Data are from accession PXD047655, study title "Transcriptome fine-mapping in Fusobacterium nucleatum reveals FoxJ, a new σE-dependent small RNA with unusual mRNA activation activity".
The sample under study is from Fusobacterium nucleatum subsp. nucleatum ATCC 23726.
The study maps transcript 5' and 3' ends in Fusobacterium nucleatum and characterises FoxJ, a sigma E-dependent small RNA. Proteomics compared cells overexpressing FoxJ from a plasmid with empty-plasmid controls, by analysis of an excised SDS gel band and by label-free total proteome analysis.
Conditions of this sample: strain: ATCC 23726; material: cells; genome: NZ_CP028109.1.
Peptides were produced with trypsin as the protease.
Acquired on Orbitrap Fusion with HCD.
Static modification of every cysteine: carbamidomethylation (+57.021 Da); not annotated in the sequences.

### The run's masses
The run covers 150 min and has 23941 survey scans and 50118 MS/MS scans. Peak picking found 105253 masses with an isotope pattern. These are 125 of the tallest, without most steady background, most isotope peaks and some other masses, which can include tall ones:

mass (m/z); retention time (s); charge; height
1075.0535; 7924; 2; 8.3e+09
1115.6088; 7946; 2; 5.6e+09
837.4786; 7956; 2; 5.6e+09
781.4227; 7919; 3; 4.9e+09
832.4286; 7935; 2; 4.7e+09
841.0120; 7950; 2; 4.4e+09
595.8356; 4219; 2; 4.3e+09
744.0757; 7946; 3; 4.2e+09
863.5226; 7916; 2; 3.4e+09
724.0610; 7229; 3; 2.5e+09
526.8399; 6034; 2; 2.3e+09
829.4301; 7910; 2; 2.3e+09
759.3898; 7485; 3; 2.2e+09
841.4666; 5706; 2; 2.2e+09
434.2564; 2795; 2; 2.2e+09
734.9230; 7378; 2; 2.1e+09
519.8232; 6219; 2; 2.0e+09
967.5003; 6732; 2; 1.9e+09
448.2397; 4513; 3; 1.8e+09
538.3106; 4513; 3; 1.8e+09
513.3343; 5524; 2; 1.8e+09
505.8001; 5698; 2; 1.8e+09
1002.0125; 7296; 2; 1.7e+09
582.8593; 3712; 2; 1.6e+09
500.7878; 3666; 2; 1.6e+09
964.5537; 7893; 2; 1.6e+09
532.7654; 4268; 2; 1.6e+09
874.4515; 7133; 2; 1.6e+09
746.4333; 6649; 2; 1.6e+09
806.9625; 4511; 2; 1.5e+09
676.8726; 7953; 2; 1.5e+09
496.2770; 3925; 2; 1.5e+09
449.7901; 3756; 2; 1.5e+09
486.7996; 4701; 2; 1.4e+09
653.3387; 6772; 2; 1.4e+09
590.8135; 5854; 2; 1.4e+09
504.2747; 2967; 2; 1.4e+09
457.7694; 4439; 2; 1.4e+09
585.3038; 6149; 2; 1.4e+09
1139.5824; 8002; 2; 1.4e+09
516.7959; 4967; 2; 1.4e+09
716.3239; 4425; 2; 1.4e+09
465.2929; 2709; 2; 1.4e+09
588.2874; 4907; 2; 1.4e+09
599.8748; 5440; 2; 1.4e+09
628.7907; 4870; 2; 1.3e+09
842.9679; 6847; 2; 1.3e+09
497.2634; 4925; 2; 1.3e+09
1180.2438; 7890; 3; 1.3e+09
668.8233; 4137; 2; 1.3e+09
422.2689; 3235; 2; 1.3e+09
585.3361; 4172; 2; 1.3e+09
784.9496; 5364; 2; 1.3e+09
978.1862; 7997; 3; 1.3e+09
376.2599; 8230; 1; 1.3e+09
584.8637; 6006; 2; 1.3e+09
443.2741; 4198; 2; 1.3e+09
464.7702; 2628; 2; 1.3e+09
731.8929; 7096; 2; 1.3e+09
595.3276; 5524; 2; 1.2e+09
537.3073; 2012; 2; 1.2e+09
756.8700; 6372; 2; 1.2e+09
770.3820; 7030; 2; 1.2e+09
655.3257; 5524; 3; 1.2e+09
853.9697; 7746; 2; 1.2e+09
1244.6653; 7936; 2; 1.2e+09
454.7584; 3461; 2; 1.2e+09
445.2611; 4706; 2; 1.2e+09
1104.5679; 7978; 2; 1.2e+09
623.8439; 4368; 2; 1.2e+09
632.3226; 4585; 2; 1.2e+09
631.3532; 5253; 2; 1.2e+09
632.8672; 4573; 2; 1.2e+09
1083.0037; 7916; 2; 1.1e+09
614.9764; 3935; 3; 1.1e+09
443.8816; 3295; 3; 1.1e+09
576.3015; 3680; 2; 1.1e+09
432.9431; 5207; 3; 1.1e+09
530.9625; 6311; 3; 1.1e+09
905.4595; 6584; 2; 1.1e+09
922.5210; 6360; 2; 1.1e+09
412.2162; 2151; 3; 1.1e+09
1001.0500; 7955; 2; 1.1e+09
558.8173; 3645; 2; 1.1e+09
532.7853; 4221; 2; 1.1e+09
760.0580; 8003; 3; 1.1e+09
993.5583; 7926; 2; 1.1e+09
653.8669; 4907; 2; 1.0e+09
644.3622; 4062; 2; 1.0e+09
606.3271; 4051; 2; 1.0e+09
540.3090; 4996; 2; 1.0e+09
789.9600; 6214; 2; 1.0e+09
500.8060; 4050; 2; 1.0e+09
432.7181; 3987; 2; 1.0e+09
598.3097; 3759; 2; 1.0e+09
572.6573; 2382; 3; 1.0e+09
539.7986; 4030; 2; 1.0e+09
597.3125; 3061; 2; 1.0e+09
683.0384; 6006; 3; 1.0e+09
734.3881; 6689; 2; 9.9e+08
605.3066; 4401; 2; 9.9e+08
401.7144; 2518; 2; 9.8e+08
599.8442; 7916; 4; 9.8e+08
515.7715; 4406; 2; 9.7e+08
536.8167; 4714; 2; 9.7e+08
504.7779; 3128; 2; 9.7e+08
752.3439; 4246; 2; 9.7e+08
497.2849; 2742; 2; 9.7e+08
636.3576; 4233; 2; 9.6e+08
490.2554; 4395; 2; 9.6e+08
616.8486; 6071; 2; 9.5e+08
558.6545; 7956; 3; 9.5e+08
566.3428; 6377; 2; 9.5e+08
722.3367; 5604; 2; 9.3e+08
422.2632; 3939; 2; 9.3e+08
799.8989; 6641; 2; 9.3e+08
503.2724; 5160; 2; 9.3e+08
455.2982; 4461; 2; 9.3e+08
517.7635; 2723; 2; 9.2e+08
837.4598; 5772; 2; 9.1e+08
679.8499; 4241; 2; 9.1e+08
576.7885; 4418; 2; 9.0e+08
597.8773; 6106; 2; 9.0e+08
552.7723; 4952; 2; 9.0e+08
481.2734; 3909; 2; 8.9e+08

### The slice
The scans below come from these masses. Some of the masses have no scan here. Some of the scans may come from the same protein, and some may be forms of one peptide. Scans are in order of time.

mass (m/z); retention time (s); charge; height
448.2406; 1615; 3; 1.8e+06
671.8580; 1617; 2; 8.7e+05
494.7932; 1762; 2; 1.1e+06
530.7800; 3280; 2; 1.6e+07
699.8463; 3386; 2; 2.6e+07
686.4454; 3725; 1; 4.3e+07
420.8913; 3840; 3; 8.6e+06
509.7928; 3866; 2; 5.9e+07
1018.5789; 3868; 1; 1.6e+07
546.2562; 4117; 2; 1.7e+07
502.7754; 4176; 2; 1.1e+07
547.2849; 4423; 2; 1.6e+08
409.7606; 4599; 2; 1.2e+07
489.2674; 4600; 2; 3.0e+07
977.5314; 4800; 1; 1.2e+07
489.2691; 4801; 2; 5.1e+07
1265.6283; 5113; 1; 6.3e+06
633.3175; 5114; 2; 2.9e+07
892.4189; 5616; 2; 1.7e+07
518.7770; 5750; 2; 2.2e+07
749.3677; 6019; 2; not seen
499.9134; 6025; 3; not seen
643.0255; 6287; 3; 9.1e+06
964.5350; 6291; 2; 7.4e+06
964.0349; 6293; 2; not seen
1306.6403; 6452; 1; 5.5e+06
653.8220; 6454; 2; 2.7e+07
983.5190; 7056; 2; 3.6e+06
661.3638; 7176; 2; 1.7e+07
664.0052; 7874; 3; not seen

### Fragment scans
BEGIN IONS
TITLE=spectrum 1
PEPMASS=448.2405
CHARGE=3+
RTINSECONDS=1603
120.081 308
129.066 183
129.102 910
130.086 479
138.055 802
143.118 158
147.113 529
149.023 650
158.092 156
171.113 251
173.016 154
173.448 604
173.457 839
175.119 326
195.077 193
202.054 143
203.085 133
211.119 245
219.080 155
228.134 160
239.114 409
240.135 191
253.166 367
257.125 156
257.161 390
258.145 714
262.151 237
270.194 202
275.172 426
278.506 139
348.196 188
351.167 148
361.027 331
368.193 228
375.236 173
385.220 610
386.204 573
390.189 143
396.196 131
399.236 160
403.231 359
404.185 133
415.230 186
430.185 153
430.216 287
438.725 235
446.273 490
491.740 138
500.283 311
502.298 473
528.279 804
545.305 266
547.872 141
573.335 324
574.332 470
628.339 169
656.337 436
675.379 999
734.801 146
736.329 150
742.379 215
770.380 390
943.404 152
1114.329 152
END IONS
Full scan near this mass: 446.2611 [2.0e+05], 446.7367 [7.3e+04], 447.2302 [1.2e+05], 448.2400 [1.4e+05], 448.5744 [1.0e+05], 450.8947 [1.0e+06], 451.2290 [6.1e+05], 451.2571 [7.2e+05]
Suggested sequence: IREEQNAVQQK
Certainty: confident, 99%
Annotated peaks: 129.102 y(1)-H2O; 130.086 y(1)-NH3; 147.113 y(1); 253.166 b(2)-NH3; 257.161 y(2)-H2O; 258.145 y(2)-NH3; 270.194 b(2); 275.172 y(2); 385.220 y(3)-H2O; 386.204 y(3)-NH3; 399.236 b(3); 403.231 y(3); 500.283 a(4); 502.298 y(4); 528.279 b(4); 573.335 y(5); 628.339 a(5); 656.337 b(5); 770.380 b(6)

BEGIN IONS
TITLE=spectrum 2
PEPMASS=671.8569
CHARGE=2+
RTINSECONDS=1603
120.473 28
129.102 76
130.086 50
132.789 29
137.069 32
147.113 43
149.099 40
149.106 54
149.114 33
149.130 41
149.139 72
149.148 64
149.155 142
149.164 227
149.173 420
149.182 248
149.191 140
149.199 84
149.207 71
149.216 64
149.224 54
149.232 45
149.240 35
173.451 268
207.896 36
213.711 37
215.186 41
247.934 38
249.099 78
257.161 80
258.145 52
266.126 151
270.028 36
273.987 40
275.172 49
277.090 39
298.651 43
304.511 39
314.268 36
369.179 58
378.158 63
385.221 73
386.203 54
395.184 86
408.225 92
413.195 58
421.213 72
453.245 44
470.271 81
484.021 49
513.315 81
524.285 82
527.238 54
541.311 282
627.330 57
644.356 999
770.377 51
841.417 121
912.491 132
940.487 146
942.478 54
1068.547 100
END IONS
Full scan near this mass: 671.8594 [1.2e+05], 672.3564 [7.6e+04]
The same neutral mass as scan 1, in a different charge state and at about the same time. The peaks in common include that scan's b(6), y(1) and y(2).
Suggested sequence: IREEQNAVQQK
Certainty: probable, 90%
Annotated peaks: 129.102 y(1)-H2O; 130.086 y(1)-NH3; 147.113 y(1); 257.161 y(2)-H2O; 258.145 y(2)-NH3; 275.172 y(2); 385.221 y(3)-H2O; 386.203 y(3)-NH3; 408.225 y(7)++; 421.213 b(7)++; 770.377 b(6); 841.417 b(7); 912.491 a(8); 940.487 b(8); 1068.547 b(9)

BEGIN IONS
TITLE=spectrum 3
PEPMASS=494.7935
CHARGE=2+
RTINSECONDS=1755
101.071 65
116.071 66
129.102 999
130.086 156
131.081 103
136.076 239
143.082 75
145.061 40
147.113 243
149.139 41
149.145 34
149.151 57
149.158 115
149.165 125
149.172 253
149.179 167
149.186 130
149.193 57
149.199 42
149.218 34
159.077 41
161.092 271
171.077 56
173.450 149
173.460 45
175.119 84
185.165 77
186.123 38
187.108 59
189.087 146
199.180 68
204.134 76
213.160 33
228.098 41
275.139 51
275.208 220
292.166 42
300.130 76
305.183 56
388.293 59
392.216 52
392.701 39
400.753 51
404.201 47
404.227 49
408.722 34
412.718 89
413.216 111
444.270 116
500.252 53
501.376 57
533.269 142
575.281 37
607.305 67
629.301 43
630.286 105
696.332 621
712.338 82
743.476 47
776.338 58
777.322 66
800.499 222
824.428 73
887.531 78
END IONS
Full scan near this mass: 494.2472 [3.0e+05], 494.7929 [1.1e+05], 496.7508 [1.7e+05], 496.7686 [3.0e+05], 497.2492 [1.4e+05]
Suggested sequence: TSGNQLIKK
Certainty: confident, 99%
Annotated peaks: 101.071 imm Q; 129.102 y(1)-H2O; 130.086 y(1)-NH3; 147.113 y(1); 161.092 a(2); 171.077 b(2)-H2O; 189.087 b(2); 228.098 b(3)-H2O; 275.208 y(2); 300.130 int GNQ; 388.293 y(3); 400.753 y(7)++; 413.216 int GNQL; 444.270 y(8)++; 501.376 y(4); 743.476 y(6); 800.499 y(7); 887.531 y(8)

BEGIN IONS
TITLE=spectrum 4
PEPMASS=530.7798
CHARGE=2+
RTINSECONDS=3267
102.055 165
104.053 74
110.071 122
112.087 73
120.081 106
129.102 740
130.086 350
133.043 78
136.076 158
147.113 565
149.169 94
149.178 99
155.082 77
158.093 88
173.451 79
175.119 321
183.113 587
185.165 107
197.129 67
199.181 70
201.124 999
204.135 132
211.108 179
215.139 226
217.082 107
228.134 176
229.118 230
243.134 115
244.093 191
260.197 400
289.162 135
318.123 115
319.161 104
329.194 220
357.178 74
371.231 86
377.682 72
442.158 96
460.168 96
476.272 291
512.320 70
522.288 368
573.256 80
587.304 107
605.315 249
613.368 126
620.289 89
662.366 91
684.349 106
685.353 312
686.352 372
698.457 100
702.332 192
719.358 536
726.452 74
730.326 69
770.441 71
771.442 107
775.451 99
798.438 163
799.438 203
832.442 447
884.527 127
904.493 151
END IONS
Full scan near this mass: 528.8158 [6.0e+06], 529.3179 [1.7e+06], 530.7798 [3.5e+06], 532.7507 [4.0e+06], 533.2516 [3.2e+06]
Suggested sequence: EVLNESELK
Certainty: confident, 99%
Annotated peaks: 102.055 a(1); 129.102 y(1)-H2O; 130.086 y(1)-NH3; 147.113 y(1); 201.124 a(2); 211.108 b(2)-H2O; 229.118 b(2); 260.197 y(2); 357.178 int LNE; 371.231 y(3)-H2O; 460.168 int NESE; 476.272 y(4); 587.304 y(5)-H2O; 605.315 y(5); 702.332 y(6)-NH3; 719.358 y(6); 832.442 y(7)

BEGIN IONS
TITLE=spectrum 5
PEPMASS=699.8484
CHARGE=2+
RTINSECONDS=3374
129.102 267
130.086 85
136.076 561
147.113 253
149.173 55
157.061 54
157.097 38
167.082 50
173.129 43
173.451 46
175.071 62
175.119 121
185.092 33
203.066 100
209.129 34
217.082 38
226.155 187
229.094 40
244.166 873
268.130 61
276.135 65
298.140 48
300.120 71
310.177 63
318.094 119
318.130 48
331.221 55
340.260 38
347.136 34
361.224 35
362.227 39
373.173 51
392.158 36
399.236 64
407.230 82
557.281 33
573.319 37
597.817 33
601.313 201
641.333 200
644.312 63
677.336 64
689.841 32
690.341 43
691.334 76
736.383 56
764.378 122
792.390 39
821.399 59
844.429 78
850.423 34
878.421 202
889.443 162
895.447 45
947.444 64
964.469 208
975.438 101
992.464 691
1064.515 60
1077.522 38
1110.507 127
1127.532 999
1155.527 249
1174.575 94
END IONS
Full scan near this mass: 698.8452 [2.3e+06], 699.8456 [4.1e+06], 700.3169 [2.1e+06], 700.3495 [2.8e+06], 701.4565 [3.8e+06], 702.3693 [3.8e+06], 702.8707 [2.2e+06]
Suggested sequence: RLEAMYGGNYPK
Certainty: confident, 99%
Annotated peaks: 129.102 y(1)-H2O; 130.086 y(1)-NH3; 136.076 imm Y; 147.113 y(1); 226.155 y(2)-H2O; 229.094 int GGN; 244.166 y(2); 392.158 int YGGN; 399.236 b(3); 407.230 y(3); 573.319 a(5); 601.313 b(5); 691.334 p-NH3++; 736.383 a(6); 764.378 b(6); 821.399 b(7); 850.423 a(8); 878.421 b(8); 964.469 a(9); 975.438 b(9)-NH3; 992.464 b(9); 1127.532 a(10); 1155.527 b(10)

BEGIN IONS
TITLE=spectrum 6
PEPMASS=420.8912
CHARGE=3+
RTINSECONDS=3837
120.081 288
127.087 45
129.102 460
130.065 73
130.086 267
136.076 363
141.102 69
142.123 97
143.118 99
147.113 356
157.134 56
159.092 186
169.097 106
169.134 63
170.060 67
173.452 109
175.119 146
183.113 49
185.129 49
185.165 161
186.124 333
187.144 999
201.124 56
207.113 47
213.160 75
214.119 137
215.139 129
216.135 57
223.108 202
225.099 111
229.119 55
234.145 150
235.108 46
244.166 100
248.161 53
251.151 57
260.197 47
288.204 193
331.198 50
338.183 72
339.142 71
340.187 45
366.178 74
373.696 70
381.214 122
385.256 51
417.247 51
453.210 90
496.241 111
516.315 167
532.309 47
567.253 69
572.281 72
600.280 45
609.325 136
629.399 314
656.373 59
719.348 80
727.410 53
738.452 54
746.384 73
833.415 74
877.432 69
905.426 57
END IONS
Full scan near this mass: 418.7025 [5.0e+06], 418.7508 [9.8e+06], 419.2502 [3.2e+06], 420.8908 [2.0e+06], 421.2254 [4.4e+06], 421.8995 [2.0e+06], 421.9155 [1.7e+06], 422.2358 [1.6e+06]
Suggested sequence: TLVNSHLDFSK
Certainty: confident, 99%
Annotated peaks: 120.081 imm F; 129.102 y(1)-H2O; 130.086 y(1)-NH3; 147.113 y(1); 187.144 a(2); 215.139 b(2); 216.135 y(2)-H2O; 234.145 y(2); 338.183 int SHL; 339.142 int NSH; 366.178 int HLD; 373.696 y(6)++; 381.214 y(3); 453.210 int SHLD; 496.241 y(4); 609.325 y(5); 746.384 y(6); 833.415 y(7)

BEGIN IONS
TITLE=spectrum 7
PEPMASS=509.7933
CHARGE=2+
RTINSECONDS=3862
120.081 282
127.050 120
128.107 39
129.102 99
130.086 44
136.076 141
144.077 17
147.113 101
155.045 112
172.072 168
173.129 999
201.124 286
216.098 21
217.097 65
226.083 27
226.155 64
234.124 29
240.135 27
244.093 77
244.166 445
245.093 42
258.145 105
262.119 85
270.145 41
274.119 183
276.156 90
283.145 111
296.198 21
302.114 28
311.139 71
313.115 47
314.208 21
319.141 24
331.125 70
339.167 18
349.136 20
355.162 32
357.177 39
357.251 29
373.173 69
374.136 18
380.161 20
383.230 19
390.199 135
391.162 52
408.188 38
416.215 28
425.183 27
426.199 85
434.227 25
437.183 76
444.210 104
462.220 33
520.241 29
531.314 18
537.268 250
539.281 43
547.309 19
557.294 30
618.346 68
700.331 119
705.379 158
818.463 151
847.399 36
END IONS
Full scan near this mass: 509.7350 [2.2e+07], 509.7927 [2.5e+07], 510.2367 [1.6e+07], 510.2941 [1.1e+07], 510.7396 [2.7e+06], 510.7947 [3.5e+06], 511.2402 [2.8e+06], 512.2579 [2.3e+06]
Suggested sequence: SILSSSSIPK
Certainty: confident, 99%
Annotated peaks: 129.102 y(1)-H2O; 130.086 y(1)-NH3; 147.113 y(1); 173.129 a(2); 201.124 b(2); 226.155 y(2)-H2O; 244.166 y(2); 296.198 b(3)-H2O; 314.208 b(3); 349.136 int SSSS; 357.251 y(3); 383.230 b(4)-H2O; 531.314 y(5); 557.294 b(6)-H2O; 618.346 y(6); 705.379 y(7); 818.463 y(8)
Likely also present: GNFYFNEK [z=2] - 172.072 b(2); 276.156 y(2); 319.141 b(3); 390.199 y(3); 537.268 y(4); 700.331 y(5); 847.399 y(6)

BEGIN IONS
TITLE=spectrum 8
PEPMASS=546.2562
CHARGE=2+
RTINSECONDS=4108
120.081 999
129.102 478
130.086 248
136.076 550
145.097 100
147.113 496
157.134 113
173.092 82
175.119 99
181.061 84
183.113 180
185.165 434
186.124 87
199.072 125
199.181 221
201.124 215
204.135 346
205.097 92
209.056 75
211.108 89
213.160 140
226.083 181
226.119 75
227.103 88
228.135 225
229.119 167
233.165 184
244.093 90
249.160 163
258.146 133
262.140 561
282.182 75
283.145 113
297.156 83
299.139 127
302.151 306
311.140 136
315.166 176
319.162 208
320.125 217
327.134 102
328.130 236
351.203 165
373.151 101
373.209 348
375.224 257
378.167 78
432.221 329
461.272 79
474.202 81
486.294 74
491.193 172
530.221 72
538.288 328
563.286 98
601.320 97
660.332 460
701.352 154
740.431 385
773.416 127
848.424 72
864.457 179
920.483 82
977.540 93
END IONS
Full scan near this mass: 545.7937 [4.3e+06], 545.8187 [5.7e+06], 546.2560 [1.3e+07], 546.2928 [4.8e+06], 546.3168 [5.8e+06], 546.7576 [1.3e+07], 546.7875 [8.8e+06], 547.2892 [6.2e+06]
Suggested sequence: ENFYYIDK
Certainty: confident, 99%
Annotated peaks: 120.081 imm F; 129.102 y(1)-H2O; 130.086 y(1)-NH3; 136.076 imm Y; 147.113 y(1); 226.083 b(2)-H2O; 244.093 b(2); 262.140 y(2); 373.151 b(3)-H2O; 375.224 y(3); 474.202 int FYY; 538.288 y(4); 701.352 y(5); 848.424 y(6)

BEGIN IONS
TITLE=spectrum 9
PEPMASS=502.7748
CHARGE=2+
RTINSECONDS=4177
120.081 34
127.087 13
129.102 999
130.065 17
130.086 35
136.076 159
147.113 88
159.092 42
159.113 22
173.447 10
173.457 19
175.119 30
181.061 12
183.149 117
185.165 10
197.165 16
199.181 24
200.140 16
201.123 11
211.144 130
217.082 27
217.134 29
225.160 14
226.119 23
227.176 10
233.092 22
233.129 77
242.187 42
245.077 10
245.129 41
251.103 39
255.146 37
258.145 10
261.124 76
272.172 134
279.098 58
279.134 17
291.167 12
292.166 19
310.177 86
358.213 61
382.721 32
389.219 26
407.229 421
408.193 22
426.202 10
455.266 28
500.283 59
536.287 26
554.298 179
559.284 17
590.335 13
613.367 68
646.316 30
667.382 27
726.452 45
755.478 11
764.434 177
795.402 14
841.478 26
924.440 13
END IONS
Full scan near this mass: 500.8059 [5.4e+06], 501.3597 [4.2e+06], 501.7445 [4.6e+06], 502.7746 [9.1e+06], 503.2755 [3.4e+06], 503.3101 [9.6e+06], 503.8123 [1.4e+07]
Suggested sequence: YDIIVEPR
Certainty: confident, 99%
Annotated peaks: 136.076 imm Y; 175.119 y(1); 251.103 a(2); 255.146 y(2)-NH3; 272.172 y(2); 279.098 b(2); 500.283 y(4); 613.367 y(5); 726.452 y(6); 841.478 y(7)

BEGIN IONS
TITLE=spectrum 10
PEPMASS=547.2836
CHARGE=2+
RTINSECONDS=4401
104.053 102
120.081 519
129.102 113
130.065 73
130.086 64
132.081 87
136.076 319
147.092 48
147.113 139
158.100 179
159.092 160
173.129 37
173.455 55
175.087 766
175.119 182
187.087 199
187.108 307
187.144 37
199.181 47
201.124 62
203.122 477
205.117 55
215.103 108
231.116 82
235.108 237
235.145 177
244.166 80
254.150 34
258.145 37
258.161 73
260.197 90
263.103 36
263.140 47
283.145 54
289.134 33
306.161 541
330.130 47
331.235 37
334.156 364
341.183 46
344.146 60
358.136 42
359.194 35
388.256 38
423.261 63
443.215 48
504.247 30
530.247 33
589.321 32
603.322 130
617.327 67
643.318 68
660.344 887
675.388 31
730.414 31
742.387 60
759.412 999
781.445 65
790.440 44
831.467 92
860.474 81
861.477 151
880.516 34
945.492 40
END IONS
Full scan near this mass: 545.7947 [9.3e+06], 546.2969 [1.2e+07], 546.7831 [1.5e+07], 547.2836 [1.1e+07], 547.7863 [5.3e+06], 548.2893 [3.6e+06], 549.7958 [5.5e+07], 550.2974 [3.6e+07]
Suggested sequence: FWVGGGNSLR at M+1
Certainty: probable, 85%
Annotated peaks: 120.081 imm F; 159.092 imm W; 173.129 int SL-CO; 175.119 y(1); 201.124 int SL; 306.161 a(2); 334.156 b(2); 603.322 y(6); 643.318 y(7)-NH3; 660.344 y(7); 742.387 y(8)-NH3; 759.412 y(8); 945.492 y(9)

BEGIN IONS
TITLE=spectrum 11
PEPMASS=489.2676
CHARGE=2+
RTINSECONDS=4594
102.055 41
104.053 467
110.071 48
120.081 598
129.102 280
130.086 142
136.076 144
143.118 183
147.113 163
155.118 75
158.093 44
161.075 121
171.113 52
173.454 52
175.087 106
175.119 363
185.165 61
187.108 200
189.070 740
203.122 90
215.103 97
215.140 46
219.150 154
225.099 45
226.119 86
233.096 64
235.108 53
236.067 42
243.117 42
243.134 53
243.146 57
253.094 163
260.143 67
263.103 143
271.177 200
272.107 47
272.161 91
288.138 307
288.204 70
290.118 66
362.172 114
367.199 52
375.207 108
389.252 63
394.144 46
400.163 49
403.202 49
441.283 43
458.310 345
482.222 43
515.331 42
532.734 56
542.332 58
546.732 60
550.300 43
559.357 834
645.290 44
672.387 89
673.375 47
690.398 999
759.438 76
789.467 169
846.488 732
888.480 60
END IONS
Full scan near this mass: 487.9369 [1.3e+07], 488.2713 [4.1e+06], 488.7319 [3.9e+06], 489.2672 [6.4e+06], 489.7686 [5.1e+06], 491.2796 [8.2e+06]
Suggested sequence: MGVMTGIIR
Certainty: confident, 99%
Annotated peaks: 104.053 imm M; 143.118 int GI-CO; 158.093 y(1)-NH3; 161.075 a(2); 171.113 int GI; 175.119 y(1); 189.070 b(2); 233.096 int MT; 260.143 a(3); 271.177 y(2)-NH3; 272.107 int MTG-H2O; 272.161 int TGI; 288.138 b(3); 288.204 y(2); 290.118 int MTG; 403.202 int MTGI; 441.283 y(4)-NH3; 458.310 y(4); 542.332 y(5)-NH3; 559.357 y(5); 672.387 y(6)-H2O; 673.375 y(6)-NH3; 690.398 y(6); 789.467 y(7); 846.488 y(8)

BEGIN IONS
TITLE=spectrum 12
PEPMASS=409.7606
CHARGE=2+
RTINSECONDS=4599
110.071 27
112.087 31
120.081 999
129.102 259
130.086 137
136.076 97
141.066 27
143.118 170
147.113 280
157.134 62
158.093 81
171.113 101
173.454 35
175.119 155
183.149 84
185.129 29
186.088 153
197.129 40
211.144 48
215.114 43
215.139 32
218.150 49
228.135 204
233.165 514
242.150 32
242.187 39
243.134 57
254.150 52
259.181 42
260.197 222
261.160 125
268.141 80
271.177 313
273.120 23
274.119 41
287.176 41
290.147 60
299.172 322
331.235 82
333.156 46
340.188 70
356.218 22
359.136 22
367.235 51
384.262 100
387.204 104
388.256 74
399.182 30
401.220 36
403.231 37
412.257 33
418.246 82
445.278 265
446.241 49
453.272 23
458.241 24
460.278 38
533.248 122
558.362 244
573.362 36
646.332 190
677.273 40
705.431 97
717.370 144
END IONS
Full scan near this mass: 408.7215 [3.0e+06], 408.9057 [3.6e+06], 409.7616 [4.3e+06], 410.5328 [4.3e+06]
Suggested sequence: IFLGGALK
Certainty: confident, 99%
Annotated peaks: 120.081 imm F; 129.102 y(1)-H2O; 130.086 y(1)-NH3; 143.118 int LG-CO; 147.113 y(1); 157.134 int AL-CO; 171.113 int LG; 185.129 int AL; 186.088 int GGA; 228.135 int LGG; 233.165 a(2); 242.150 int GAL; 242.187 y(2)-H2O; 260.197 y(2); 261.160 b(2); 299.172 int LGGA; 331.235 y(3); 388.256 y(4); 445.278 y(5); 558.362 y(6); 705.431 y(7)

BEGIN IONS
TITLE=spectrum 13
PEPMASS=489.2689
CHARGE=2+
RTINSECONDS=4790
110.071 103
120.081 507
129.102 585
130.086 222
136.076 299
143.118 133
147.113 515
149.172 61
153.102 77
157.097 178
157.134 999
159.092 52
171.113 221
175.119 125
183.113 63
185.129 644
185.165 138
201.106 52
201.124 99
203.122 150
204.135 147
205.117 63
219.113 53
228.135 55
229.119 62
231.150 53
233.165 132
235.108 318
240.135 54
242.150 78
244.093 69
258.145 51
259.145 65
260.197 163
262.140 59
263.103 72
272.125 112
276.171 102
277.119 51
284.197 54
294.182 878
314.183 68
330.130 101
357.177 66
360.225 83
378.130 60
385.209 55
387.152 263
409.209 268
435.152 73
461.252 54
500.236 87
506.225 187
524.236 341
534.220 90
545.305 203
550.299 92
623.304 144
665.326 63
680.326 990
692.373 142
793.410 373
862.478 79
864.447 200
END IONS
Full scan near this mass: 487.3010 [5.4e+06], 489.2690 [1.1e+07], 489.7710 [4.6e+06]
Suggested sequence: LAIGVDDFK
Certainty: confident, 99%
Annotated peaks: 120.081 imm F; 129.102 y(1)-H2O; 130.086 y(1)-NH3; 143.118 int IG-CO; 147.113 y(1); 157.097 int GV; 157.134 a(2); 171.113 int IG; 185.129 b(2); 235.108 int DF-CO; 242.150 int AIG; 263.103 int DF; 272.125 int GVD; 276.171 y(2)-H2O; 294.182 y(2); 330.130 int VDD; 378.130 int DDF; 385.209 int IGVD; 387.152 int GVDD; 409.209 y(3); 506.225 y(4)-H2O; 524.236 y(4); 623.304 y(5); 680.326 y(6); 793.410 y(7); 864.447 y(8)

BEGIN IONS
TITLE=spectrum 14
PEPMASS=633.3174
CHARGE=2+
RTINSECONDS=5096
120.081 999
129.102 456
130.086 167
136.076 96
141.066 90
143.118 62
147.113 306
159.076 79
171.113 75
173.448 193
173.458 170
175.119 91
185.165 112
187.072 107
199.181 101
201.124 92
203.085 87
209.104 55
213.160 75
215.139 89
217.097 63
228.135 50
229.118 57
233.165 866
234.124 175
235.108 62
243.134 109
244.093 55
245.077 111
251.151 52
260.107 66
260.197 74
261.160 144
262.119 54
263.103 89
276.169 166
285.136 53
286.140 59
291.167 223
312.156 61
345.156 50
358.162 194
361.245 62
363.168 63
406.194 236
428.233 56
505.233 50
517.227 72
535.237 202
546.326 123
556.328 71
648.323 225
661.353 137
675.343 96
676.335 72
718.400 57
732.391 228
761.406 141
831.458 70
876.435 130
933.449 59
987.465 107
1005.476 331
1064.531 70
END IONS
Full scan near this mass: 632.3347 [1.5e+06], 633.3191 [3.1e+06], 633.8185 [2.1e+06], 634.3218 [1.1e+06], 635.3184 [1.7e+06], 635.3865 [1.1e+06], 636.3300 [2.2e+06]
Suggested sequence: FIEDILEDGSK
Certainty: confident, 99%
Annotated peaks: 120.081 imm F; 129.102 y(1)-H2O; 130.086 y(1)-NH3; 147.113 y(1); 201.124 int DI-CO; 215.139 int IE-CO; 229.118 int DI; 233.165 a(2); 243.134 int IE; 245.077 int ED; 261.160 b(2); 291.167 y(3); 358.162 int IED; 406.194 y(4); 505.233 b(4); 517.227 y(5)-H2O; 535.237 y(5); 648.323 y(6); 761.406 y(7); 876.435 y(8); 987.465 y(9)-H2O; 1005.476 y(9)

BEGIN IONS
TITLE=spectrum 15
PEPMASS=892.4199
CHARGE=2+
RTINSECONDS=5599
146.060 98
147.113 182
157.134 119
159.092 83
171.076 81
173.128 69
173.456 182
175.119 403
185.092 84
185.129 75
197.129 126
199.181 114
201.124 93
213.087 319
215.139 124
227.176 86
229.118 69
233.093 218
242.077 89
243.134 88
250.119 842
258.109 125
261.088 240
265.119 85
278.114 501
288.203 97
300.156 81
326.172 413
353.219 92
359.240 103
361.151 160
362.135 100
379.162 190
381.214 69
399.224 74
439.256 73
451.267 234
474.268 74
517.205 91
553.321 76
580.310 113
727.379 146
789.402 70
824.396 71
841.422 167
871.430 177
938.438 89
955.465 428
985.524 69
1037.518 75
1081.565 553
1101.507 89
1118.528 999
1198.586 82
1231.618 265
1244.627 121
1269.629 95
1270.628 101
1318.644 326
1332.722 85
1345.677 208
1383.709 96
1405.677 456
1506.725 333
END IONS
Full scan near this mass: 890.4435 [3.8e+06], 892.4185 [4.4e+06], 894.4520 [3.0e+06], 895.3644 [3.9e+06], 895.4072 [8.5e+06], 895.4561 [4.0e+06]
Suggested sequence: NYTSSIYNNFEYIR
Certainty: confident, 99%
Annotated peaks: 173.128 int SI-CO; 175.119 y(1); 201.124 int SI; 250.119 a(2); 261.088 b(2)-NH3; 265.119 int YT; 278.114 b(2); 288.203 y(2); 361.151 b(3)-H2O; 362.135 b(3)-NH3; 379.162 b(3); 451.267 y(3); 580.310 y(4); 727.379 y(5); 824.396 y(6)-NH3; 841.422 y(6); 938.438 y(7)-NH3; 955.465 y(7); 1101.507 y(8)-NH3; 1118.528 y(8); 1231.618 y(9); 1318.644 y(10); 1405.677 y(11); 1506.725 y(12)

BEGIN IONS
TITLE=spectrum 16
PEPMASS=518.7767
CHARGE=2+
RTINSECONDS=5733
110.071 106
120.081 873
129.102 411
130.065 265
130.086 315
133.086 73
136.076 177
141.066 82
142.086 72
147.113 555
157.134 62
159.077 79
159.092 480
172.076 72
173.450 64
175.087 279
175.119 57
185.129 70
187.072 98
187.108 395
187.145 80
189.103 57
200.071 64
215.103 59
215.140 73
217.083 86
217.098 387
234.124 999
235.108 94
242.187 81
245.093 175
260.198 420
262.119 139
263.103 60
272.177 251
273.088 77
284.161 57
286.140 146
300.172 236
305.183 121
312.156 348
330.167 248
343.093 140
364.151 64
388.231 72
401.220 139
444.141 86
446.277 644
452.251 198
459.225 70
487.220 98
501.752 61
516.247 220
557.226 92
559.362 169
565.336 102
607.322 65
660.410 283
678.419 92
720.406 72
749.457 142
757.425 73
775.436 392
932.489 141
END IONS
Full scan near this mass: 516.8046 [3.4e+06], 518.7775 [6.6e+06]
Suggested sequence: NFDTIWLK
Certainty: confident, 99%
Annotated peaks: 120.081 imm F; 129.102 y(1)-H2O; 130.086 y(1)-NH3; 147.113 y(1); 159.092 imm W; 187.145 int TI-CO; 215.140 int TI; 217.083 int DT; 234.124 a(2); 235.108 int FD-CO; 242.187 y(2)-H2O; 245.093 b(2)-NH3; 260.198 y(2); 262.119 b(2); 263.103 int FD; 272.177 int IW-CO; 300.172 int IW; 312.156 int DTI-H2O; 330.167 int DTI; 364.151 int FDT; 401.220 int TIW; 446.277 y(3); 516.247 int DTIW; 559.362 y(4); 660.410 y(5); 757.425 y(6)-H2O; 775.436 y(6)

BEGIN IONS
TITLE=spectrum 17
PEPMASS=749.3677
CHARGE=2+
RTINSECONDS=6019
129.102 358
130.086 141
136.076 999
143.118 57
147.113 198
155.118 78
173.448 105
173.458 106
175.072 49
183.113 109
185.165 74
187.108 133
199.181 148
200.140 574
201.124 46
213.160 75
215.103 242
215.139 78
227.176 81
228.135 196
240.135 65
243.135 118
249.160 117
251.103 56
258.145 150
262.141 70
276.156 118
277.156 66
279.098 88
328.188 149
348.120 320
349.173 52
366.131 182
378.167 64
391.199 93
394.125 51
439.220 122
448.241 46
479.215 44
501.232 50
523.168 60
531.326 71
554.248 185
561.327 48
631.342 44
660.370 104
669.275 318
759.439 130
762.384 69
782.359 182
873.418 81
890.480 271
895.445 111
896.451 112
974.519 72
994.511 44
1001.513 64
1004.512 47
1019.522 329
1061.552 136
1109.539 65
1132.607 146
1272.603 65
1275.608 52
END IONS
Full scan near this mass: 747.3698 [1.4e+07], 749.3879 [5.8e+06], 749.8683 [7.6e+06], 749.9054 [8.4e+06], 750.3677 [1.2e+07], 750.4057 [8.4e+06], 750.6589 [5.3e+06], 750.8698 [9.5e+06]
Suggested sequence: DSYLEMVERLDK
Certainty: confident, 99%
Annotated peaks: 129.102 y(1)-H2O; 130.086 y(1)-NH3; 136.076 imm Y; 147.113 y(1); 175.072 a(2); 262.141 y(2); 348.120 b(3)-H2O; 366.131 b(3); 479.215 b(4); 531.326 y(4); 660.370 y(5); 759.439 y(6); 890.480 y(7); 1001.513 y(8)-H2O; 1019.522 y(8); 1132.607 y(9)

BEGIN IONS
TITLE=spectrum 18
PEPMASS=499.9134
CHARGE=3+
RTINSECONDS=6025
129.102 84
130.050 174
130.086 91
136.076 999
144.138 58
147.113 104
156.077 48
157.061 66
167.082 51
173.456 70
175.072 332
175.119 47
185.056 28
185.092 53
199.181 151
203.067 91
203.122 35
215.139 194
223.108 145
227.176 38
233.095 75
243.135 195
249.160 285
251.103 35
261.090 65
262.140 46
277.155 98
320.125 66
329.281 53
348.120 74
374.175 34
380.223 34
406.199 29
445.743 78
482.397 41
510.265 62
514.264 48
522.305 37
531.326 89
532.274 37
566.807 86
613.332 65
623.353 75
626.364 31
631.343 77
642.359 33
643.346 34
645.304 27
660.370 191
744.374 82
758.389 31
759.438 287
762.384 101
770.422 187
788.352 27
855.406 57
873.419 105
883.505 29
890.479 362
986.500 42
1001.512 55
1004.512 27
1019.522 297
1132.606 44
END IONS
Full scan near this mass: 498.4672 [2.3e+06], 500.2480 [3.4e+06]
Same neutral mass as scan 17, at another charge and at about the same time. Shared peaks include that scan's y(1), y(2), y(4), y(5), y(6), y(7), y(8) and y(9).
Suggested sequence: DSYLEMVERLDK
Certainty: confident, 99%
Annotated peaks: 129.102 y(1)-H2O; 130.086 y(1)-NH3; 136.076 imm Y; 147.113 y(1); 175.072 a(2); 185.056 b(2)-H2O; 203.067 b(2); 215.139 int LE-CO; 223.108 int SY-CO; 233.095 int EM-CO; 243.135 int LE; 249.160 int YL-CO; 251.103 int SY; 261.090 int EM; 262.140 y(2); 277.155 int YL; 348.120 b(3)-H2O; 374.175 int LEM; 380.223 y(6)++; 406.199 int YLE; 445.743 y(7)++; 510.265 y(8)++; 514.264 int ERLD; 531.326 y(4); 566.807 y(9)++; 642.359 y(5)-H2O; 643.346 y(5)-NH3; 660.370 y(5); 759.438 y(6); 890.479 y(7); 1001.512 y(8)-H2O; 1019.522 y(8); 1132.606 y(9)

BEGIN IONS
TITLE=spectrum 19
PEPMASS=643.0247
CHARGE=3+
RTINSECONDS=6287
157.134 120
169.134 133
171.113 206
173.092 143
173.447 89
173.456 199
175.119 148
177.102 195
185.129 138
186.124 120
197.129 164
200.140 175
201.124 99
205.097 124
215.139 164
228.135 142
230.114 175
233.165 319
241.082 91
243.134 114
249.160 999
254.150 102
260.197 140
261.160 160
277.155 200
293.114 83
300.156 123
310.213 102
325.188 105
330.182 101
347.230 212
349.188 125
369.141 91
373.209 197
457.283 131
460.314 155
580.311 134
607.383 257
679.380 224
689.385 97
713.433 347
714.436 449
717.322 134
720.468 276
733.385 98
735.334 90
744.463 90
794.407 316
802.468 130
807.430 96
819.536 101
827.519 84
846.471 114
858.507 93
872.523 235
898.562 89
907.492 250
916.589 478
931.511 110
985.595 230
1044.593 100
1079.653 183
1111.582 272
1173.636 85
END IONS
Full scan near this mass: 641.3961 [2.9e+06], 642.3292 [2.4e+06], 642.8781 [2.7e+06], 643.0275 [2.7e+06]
Suggested sequence: YIEEQGKYPVIFLSLK
Certainty: confident, 99%
Annotated peaks: 249.160 a(2); 260.197 y(2); 277.155 b(2); 310.213 int PVI; 347.230 y(3); 349.188 int GKY; 457.283 int PVIF; 460.314 y(4); 607.383 y(5); 720.468 y(6); 819.536 y(7); 916.589 y(8); 1079.653 y(9)
Likely also present: LFGFEYEIELSTKPEK [z=3] - 261.160 b(2); 373.209 y(3); 689.385 y(6); 802.468 y(7); 931.511 y(8); 1044.593 y(9); 1173.636 y(10)

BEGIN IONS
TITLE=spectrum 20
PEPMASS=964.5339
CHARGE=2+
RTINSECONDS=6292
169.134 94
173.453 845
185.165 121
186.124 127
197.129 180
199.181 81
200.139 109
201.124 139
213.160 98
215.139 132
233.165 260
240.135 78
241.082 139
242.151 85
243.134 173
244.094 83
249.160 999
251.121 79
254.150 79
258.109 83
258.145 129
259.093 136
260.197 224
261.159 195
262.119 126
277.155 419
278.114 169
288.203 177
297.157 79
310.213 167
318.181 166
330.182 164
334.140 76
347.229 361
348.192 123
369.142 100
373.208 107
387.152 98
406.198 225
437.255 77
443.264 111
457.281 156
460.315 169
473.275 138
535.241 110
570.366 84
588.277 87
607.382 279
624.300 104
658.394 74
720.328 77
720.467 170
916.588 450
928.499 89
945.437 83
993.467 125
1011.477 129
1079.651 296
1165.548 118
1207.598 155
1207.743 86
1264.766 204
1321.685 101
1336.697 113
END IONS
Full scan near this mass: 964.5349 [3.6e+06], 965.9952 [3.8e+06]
Suggested sequence: YIEEQGKYPVIFLSLK at M+1
Certainty: confident, 99%
Annotated peaks: 169.134 int PV-CO; 185.165 int VI-CO; 186.124 int GK; 197.129 int PV; 201.124 int LS; 213.160 int VI; 215.139 int IE-CO; 233.165 int IF-CO; 241.082 int EE-H2O; 243.134 int IE; 249.160 a(2); 258.109 int EQ; 259.093 int EE; 260.197 y(2); 261.159 int IF; 277.155 b(2); 310.213 int PVI; 330.182 int FLS-H2O; 347.229 y(3); 348.192 int FLS; 369.142 int EEQ-H2O; 387.152 int EEQ; 406.198 b(3); 457.281 int PVIF; 460.315 y(4); 473.275 int YPVI; 535.241 b(4); 570.366 int PVIFL; 607.382 y(5); 720.328 b(6); 720.467 y(6); 916.588 y(8); 993.467 b(8)-H2O; 1011.477 b(8); 1079.651 y(9); 1207.598 b(10); 1207.743 y(10); 1264.766 y(11)

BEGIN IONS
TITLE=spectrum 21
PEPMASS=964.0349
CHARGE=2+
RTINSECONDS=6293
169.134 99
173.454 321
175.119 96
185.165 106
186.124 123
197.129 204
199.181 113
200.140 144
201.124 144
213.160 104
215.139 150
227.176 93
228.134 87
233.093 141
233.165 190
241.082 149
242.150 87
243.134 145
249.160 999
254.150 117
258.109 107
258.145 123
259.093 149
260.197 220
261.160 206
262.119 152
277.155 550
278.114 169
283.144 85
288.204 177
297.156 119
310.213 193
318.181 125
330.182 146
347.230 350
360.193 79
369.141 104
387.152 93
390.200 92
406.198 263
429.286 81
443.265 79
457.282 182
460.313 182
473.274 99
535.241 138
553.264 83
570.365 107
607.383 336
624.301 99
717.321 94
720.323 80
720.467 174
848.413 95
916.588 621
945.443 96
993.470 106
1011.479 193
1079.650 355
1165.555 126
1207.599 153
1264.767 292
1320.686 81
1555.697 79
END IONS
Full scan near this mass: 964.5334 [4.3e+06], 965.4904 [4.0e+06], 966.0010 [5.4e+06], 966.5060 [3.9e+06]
The same neutral mass as scan 19, in a different charge state and at about the same time. Recurring here: that scan's b(2), y(2), y(3), y(4), y(5), y(6), y(8) and y(9).
Suggested sequence: YIEEQGKYPVIFLSLK
Certainty: confident, 99%
Annotated peaks: 169.134 int PV-CO; 185.165 int VI-CO; 186.124 int GK; 197.129 int PV; 201.124 int LS; 213.160 int VI; 215.139 int IE-CO; 233.165 int IF-CO; 241.082 int EE-H2O; 243.134 int IE; 249.160 a(2); 258.109 int EQ; 259.093 int EE; 260.197 y(2); 261.160 int IF; 277.155 b(2); 310.213 int PVI; 347.230 y(3); 360.193 int YPV; 369.141 int EEQ-H2O; 387.152 int EEQ; 406.198 b(3); 457.282 int PVIF; 460.313 y(4); 473.274 int YPVI; 535.241 b(4); 570.365 int PVIFL; 607.383 y(5); 720.323 b(6); 720.467 y(6); 848.413 b(7); 916.588 y(8); 993.470 b(8)-H2O; 1011.479 b(8); 1079.650 y(9); 1207.599 b(10); 1264.767 y(11); 1320.686 b(11)

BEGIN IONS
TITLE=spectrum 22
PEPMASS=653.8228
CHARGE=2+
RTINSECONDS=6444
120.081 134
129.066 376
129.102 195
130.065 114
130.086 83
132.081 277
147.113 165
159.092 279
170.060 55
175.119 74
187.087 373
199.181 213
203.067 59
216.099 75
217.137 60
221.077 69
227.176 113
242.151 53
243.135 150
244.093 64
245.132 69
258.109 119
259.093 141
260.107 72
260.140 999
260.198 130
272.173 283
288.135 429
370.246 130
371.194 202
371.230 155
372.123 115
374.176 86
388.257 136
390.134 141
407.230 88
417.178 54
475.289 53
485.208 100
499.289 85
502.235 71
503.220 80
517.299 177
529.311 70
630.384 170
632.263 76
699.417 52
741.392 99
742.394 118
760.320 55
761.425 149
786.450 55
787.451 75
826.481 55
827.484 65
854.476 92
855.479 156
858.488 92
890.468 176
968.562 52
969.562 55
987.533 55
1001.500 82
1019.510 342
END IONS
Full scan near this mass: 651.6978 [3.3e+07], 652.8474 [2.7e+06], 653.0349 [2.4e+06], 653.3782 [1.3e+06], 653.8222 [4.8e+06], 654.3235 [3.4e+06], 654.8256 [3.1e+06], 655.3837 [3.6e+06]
Suggested sequence: TWEEMLEQIK
Certainty: confident, 99%
Annotated peaks: 129.102 y(1)-H2O; 130.086 y(1)-NH3; 147.113 y(1); 159.092 imm W; 260.140 a(2); 260.198 y(2); 288.135 b(2); 370.246 y(3)-H2O; 371.194 int LEQ; 371.230 y(3)-NH3; 372.123 int EEM-H2O; 374.176 int EML; 388.257 y(3); 390.134 int EEM; 417.178 b(3); 499.289 y(4)-H2O; 502.235 int MLEQ; 503.220 int EEML; 517.299 y(4); 630.384 y(5); 761.425 y(6); 890.468 y(7); 1001.500 y(8)-H2O; 1019.510 y(8)

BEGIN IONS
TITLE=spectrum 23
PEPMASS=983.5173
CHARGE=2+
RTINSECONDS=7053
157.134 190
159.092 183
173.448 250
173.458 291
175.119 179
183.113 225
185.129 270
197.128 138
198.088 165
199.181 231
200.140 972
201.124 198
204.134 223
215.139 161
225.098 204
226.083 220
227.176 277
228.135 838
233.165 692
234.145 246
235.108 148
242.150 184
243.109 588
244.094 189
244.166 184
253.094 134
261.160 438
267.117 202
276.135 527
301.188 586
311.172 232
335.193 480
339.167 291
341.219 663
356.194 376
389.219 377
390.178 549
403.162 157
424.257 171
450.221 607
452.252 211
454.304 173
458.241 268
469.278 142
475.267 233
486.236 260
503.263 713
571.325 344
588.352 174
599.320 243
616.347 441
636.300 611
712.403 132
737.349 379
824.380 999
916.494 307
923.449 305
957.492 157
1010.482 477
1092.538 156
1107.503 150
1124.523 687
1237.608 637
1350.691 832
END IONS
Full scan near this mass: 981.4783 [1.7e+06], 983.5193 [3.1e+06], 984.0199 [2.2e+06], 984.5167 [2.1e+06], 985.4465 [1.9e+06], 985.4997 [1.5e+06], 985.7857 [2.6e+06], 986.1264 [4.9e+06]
Suggested sequence: IFQNILLNSVSTWDTSK
Certainty: confident, 99%
Annotated peaks: 159.092 imm W; 199.181 int IL-CO; 200.140 int NI-CO; 227.176 int IL; 228.135 int NI; 233.165 a(2); 234.145 y(2); 243.109 int QN; 261.160 b(2); 276.135 int FQ; 335.193 y(3); 341.219 int NIL; 356.194 int QNI; 389.219 b(3); 390.178 int FQN; 403.162 int TWD; 450.221 y(4); 454.304 int NILL; 469.278 int QNIL; 475.267 a(4); 486.236 b(4)-NH3; 503.263 b(4); 588.352 a(5); 599.320 b(5)-NH3; 616.347 b(5); 636.300 y(5); 712.403 b(6)-NH3; 737.349 y(6); 824.380 y(7); 923.449 y(8); 1010.482 y(9); 1107.503 y(10)-NH3; 1124.523 y(10); 1237.608 y(11); 1350.691 y(12)

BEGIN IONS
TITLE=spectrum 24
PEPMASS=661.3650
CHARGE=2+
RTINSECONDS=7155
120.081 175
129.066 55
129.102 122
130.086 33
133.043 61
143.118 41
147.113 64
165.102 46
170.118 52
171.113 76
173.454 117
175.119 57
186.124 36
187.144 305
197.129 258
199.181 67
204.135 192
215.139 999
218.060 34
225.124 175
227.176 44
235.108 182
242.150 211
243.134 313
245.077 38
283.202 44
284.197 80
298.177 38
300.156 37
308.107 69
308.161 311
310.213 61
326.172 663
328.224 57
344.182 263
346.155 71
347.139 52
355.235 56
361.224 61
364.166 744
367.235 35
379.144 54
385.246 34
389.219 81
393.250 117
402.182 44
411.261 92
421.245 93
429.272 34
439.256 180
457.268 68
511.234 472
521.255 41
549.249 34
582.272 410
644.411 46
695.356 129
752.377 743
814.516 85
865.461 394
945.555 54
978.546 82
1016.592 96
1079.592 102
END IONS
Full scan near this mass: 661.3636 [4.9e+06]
Suggested sequence: EITLLGLAFCGK
Certainty: confident, 99%
Annotated peaks: 120.081 imm F; 129.102 y(1)-H2O; 130.086 y(1)-NH3; 133.043 imm C(cam); 143.118 int LG-CO; 147.113 y(1); 171.113 int LG; 186.124 y(2)-H2O; 199.181 int LL-CO; 204.135 y(2); 215.139 a(2); 218.060 int CG; 225.124 b(2)-H2O; 227.176 int LL; 242.150 int GLA; 243.134 b(2); 284.197 int LLG; 308.107 int FC; 310.213 int ITL-H2O; 326.172 b(3)-H2O; 328.224 int ITL; 344.182 b(3); 346.155 y(3)-H2O; 347.139 y(3)-NH3; 355.235 int LGLA; 364.166 y(3); 379.144 int AFC; 385.246 int TLLG; 389.219 int GLAF; 429.272 a(4); 439.256 b(4)-H2O; 457.268 b(4); 511.234 y(4); 582.272 y(5); 695.356 y(6); 752.377 y(7); 865.461 y(8); 978.546 y(9); 1079.592 y(10)

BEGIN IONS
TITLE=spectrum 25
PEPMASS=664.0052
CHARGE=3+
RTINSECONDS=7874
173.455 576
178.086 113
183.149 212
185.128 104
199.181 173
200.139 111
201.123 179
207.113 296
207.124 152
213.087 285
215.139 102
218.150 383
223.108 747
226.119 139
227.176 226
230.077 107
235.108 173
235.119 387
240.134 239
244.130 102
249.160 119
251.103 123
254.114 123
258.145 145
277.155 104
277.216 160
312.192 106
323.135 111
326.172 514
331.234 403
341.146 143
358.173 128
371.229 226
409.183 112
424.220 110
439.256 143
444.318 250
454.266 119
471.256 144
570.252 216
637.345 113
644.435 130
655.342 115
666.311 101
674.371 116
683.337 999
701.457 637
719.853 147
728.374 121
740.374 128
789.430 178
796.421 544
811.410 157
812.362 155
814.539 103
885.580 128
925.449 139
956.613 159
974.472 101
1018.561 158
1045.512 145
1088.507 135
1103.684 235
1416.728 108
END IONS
Suggested sequence: SYNPITLLYLFCDDKK
Certainty: probable, 85%
Annotated peaks: 223.108 a(2); 244.130 y(4)-H2O++; 251.103 b(2); 812.362 y(6); 925.449 y(7); 1088.507 y(8)

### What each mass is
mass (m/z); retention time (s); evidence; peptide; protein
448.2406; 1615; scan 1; IREEQNAVQQK; Uncharacterized protein (D5RBL0)
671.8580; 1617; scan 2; IREEQNAVQQK; Uncharacterized protein (D5RBL0)
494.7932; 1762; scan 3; TSGNQLIKK; AAA-ATPase-like domain-containing protein (D5RAT5)
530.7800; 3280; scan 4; EVLNESELK; AAA-ATPase-like domain-containing protein (D5RAT5)
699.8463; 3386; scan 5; RLEAMYGGNYPK; Uncharacterized protein (D5RBL0)
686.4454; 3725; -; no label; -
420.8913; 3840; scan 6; TLVNSHLDFSK; Uncharacterized protein (D5RCG6)
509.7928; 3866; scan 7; SILSSSSIPK; Uncharacterized protein (D5RBL0)
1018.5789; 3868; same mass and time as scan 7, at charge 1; SILSSSSIPK; Uncharacterized protein (D5RBL0)
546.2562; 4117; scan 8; ENFYYIDK; AAA-ATPase-like domain-containing protein (D5RAT5)
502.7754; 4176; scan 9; YDIIVEPR; AAA-ATPase-like domain-containing protein (D5RAT5)
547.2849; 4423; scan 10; FWVGGGNSLR at M+1; Outer membrane protein, OMP85 family (D5REY3)
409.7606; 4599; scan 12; IFLGGALK; AAA-ATPase-like domain-containing protein (D5RAT5)
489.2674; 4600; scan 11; MGVMTGIIR; AAA-ATPase-like domain-containing protein (D5RAT5)
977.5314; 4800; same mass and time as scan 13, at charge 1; LAIGVDDFK; AAA-ATPase-like domain-containing protein (D5RAT5)
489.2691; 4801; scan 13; LAIGVDDFK; AAA-ATPase-like domain-containing protein (D5RAT5)
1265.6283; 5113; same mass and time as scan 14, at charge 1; FIEDILEDGSK; AAA-ATPase-like domain-containing protein (D5RAT5)
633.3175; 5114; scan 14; FIEDILEDGSK; AAA-ATPase-like domain-containing protein (D5RAT5)
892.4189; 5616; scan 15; NYTSSIYNNFEYIR; AAA-ATPase-like domain-containing protein (D5RAT5)
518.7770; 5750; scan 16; NFDTIWLK; AAA-ATPase-like domain-containing protein (D5RAT5)
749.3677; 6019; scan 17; DSYLEMVERLDK; Uncharacterized protein (D5RBL0)
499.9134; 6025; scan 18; DSYLEMVERLDK; Uncharacterized protein (D5RBL0)
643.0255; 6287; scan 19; YIEEQGKYPVIFLSLK; AAA-ATPase-like domain-containing protein (D5RAT5)
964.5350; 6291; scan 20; YIEEQGKYPVIFLSLK at M+1; AAA-ATPase-like domain-containing protein (D5RAT5)
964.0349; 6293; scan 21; YIEEQGKYPVIFLSLK; AAA-ATPase-like domain-containing protein (D5RAT5)
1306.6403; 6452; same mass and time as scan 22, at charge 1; TWEEMLEQIK; AAA-ATPase-like domain-containing protein (D5RAT5)
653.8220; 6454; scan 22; TWEEMLEQIK; AAA-ATPase-like domain-containing protein (D5RAT5)
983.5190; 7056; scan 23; IFQNILLNSVSTWDTSK; AAA-ATPase-like domain-containing protein (D5RAT5)
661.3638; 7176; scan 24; EITLLGLAFCGK; AAA-ATPase-like domain-containing protein (D5RAT5)
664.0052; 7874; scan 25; SYNPITLLYLFCDDKK; Uncharacterized protein (D5RCG6)

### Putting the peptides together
- Scans 1, 2, 5, 7, 17 and 18: 4 peptides of Uncharacterized protein (HMPREF0397_0595, D5RBL0). These scans cover residues 52-63, 77-88, 107-117 and 131-140 of its 177 residues.
- Scans 3, 4, 8, 9, 11, 12, 13, 14, 15, 16, 19, 20, 21, 22, 23 and 24: 14 peptides of AAA-ATPase-like domain-containing protein (HMPREF0397_0320, D5RAT5). These scans cover residues 4-12, 17-24, 27-37, 82-97, 103-143, 197-204, 211-219, 305-313, 420-436, 468-475 and 522-533 of its 540 residues.
- Scans 6 and 25: 2 peptides of Uncharacterized protein (HMPREF0397_0901, D5RCG6). These scans cover residues 56-71 and 110-120 of its 257 residues.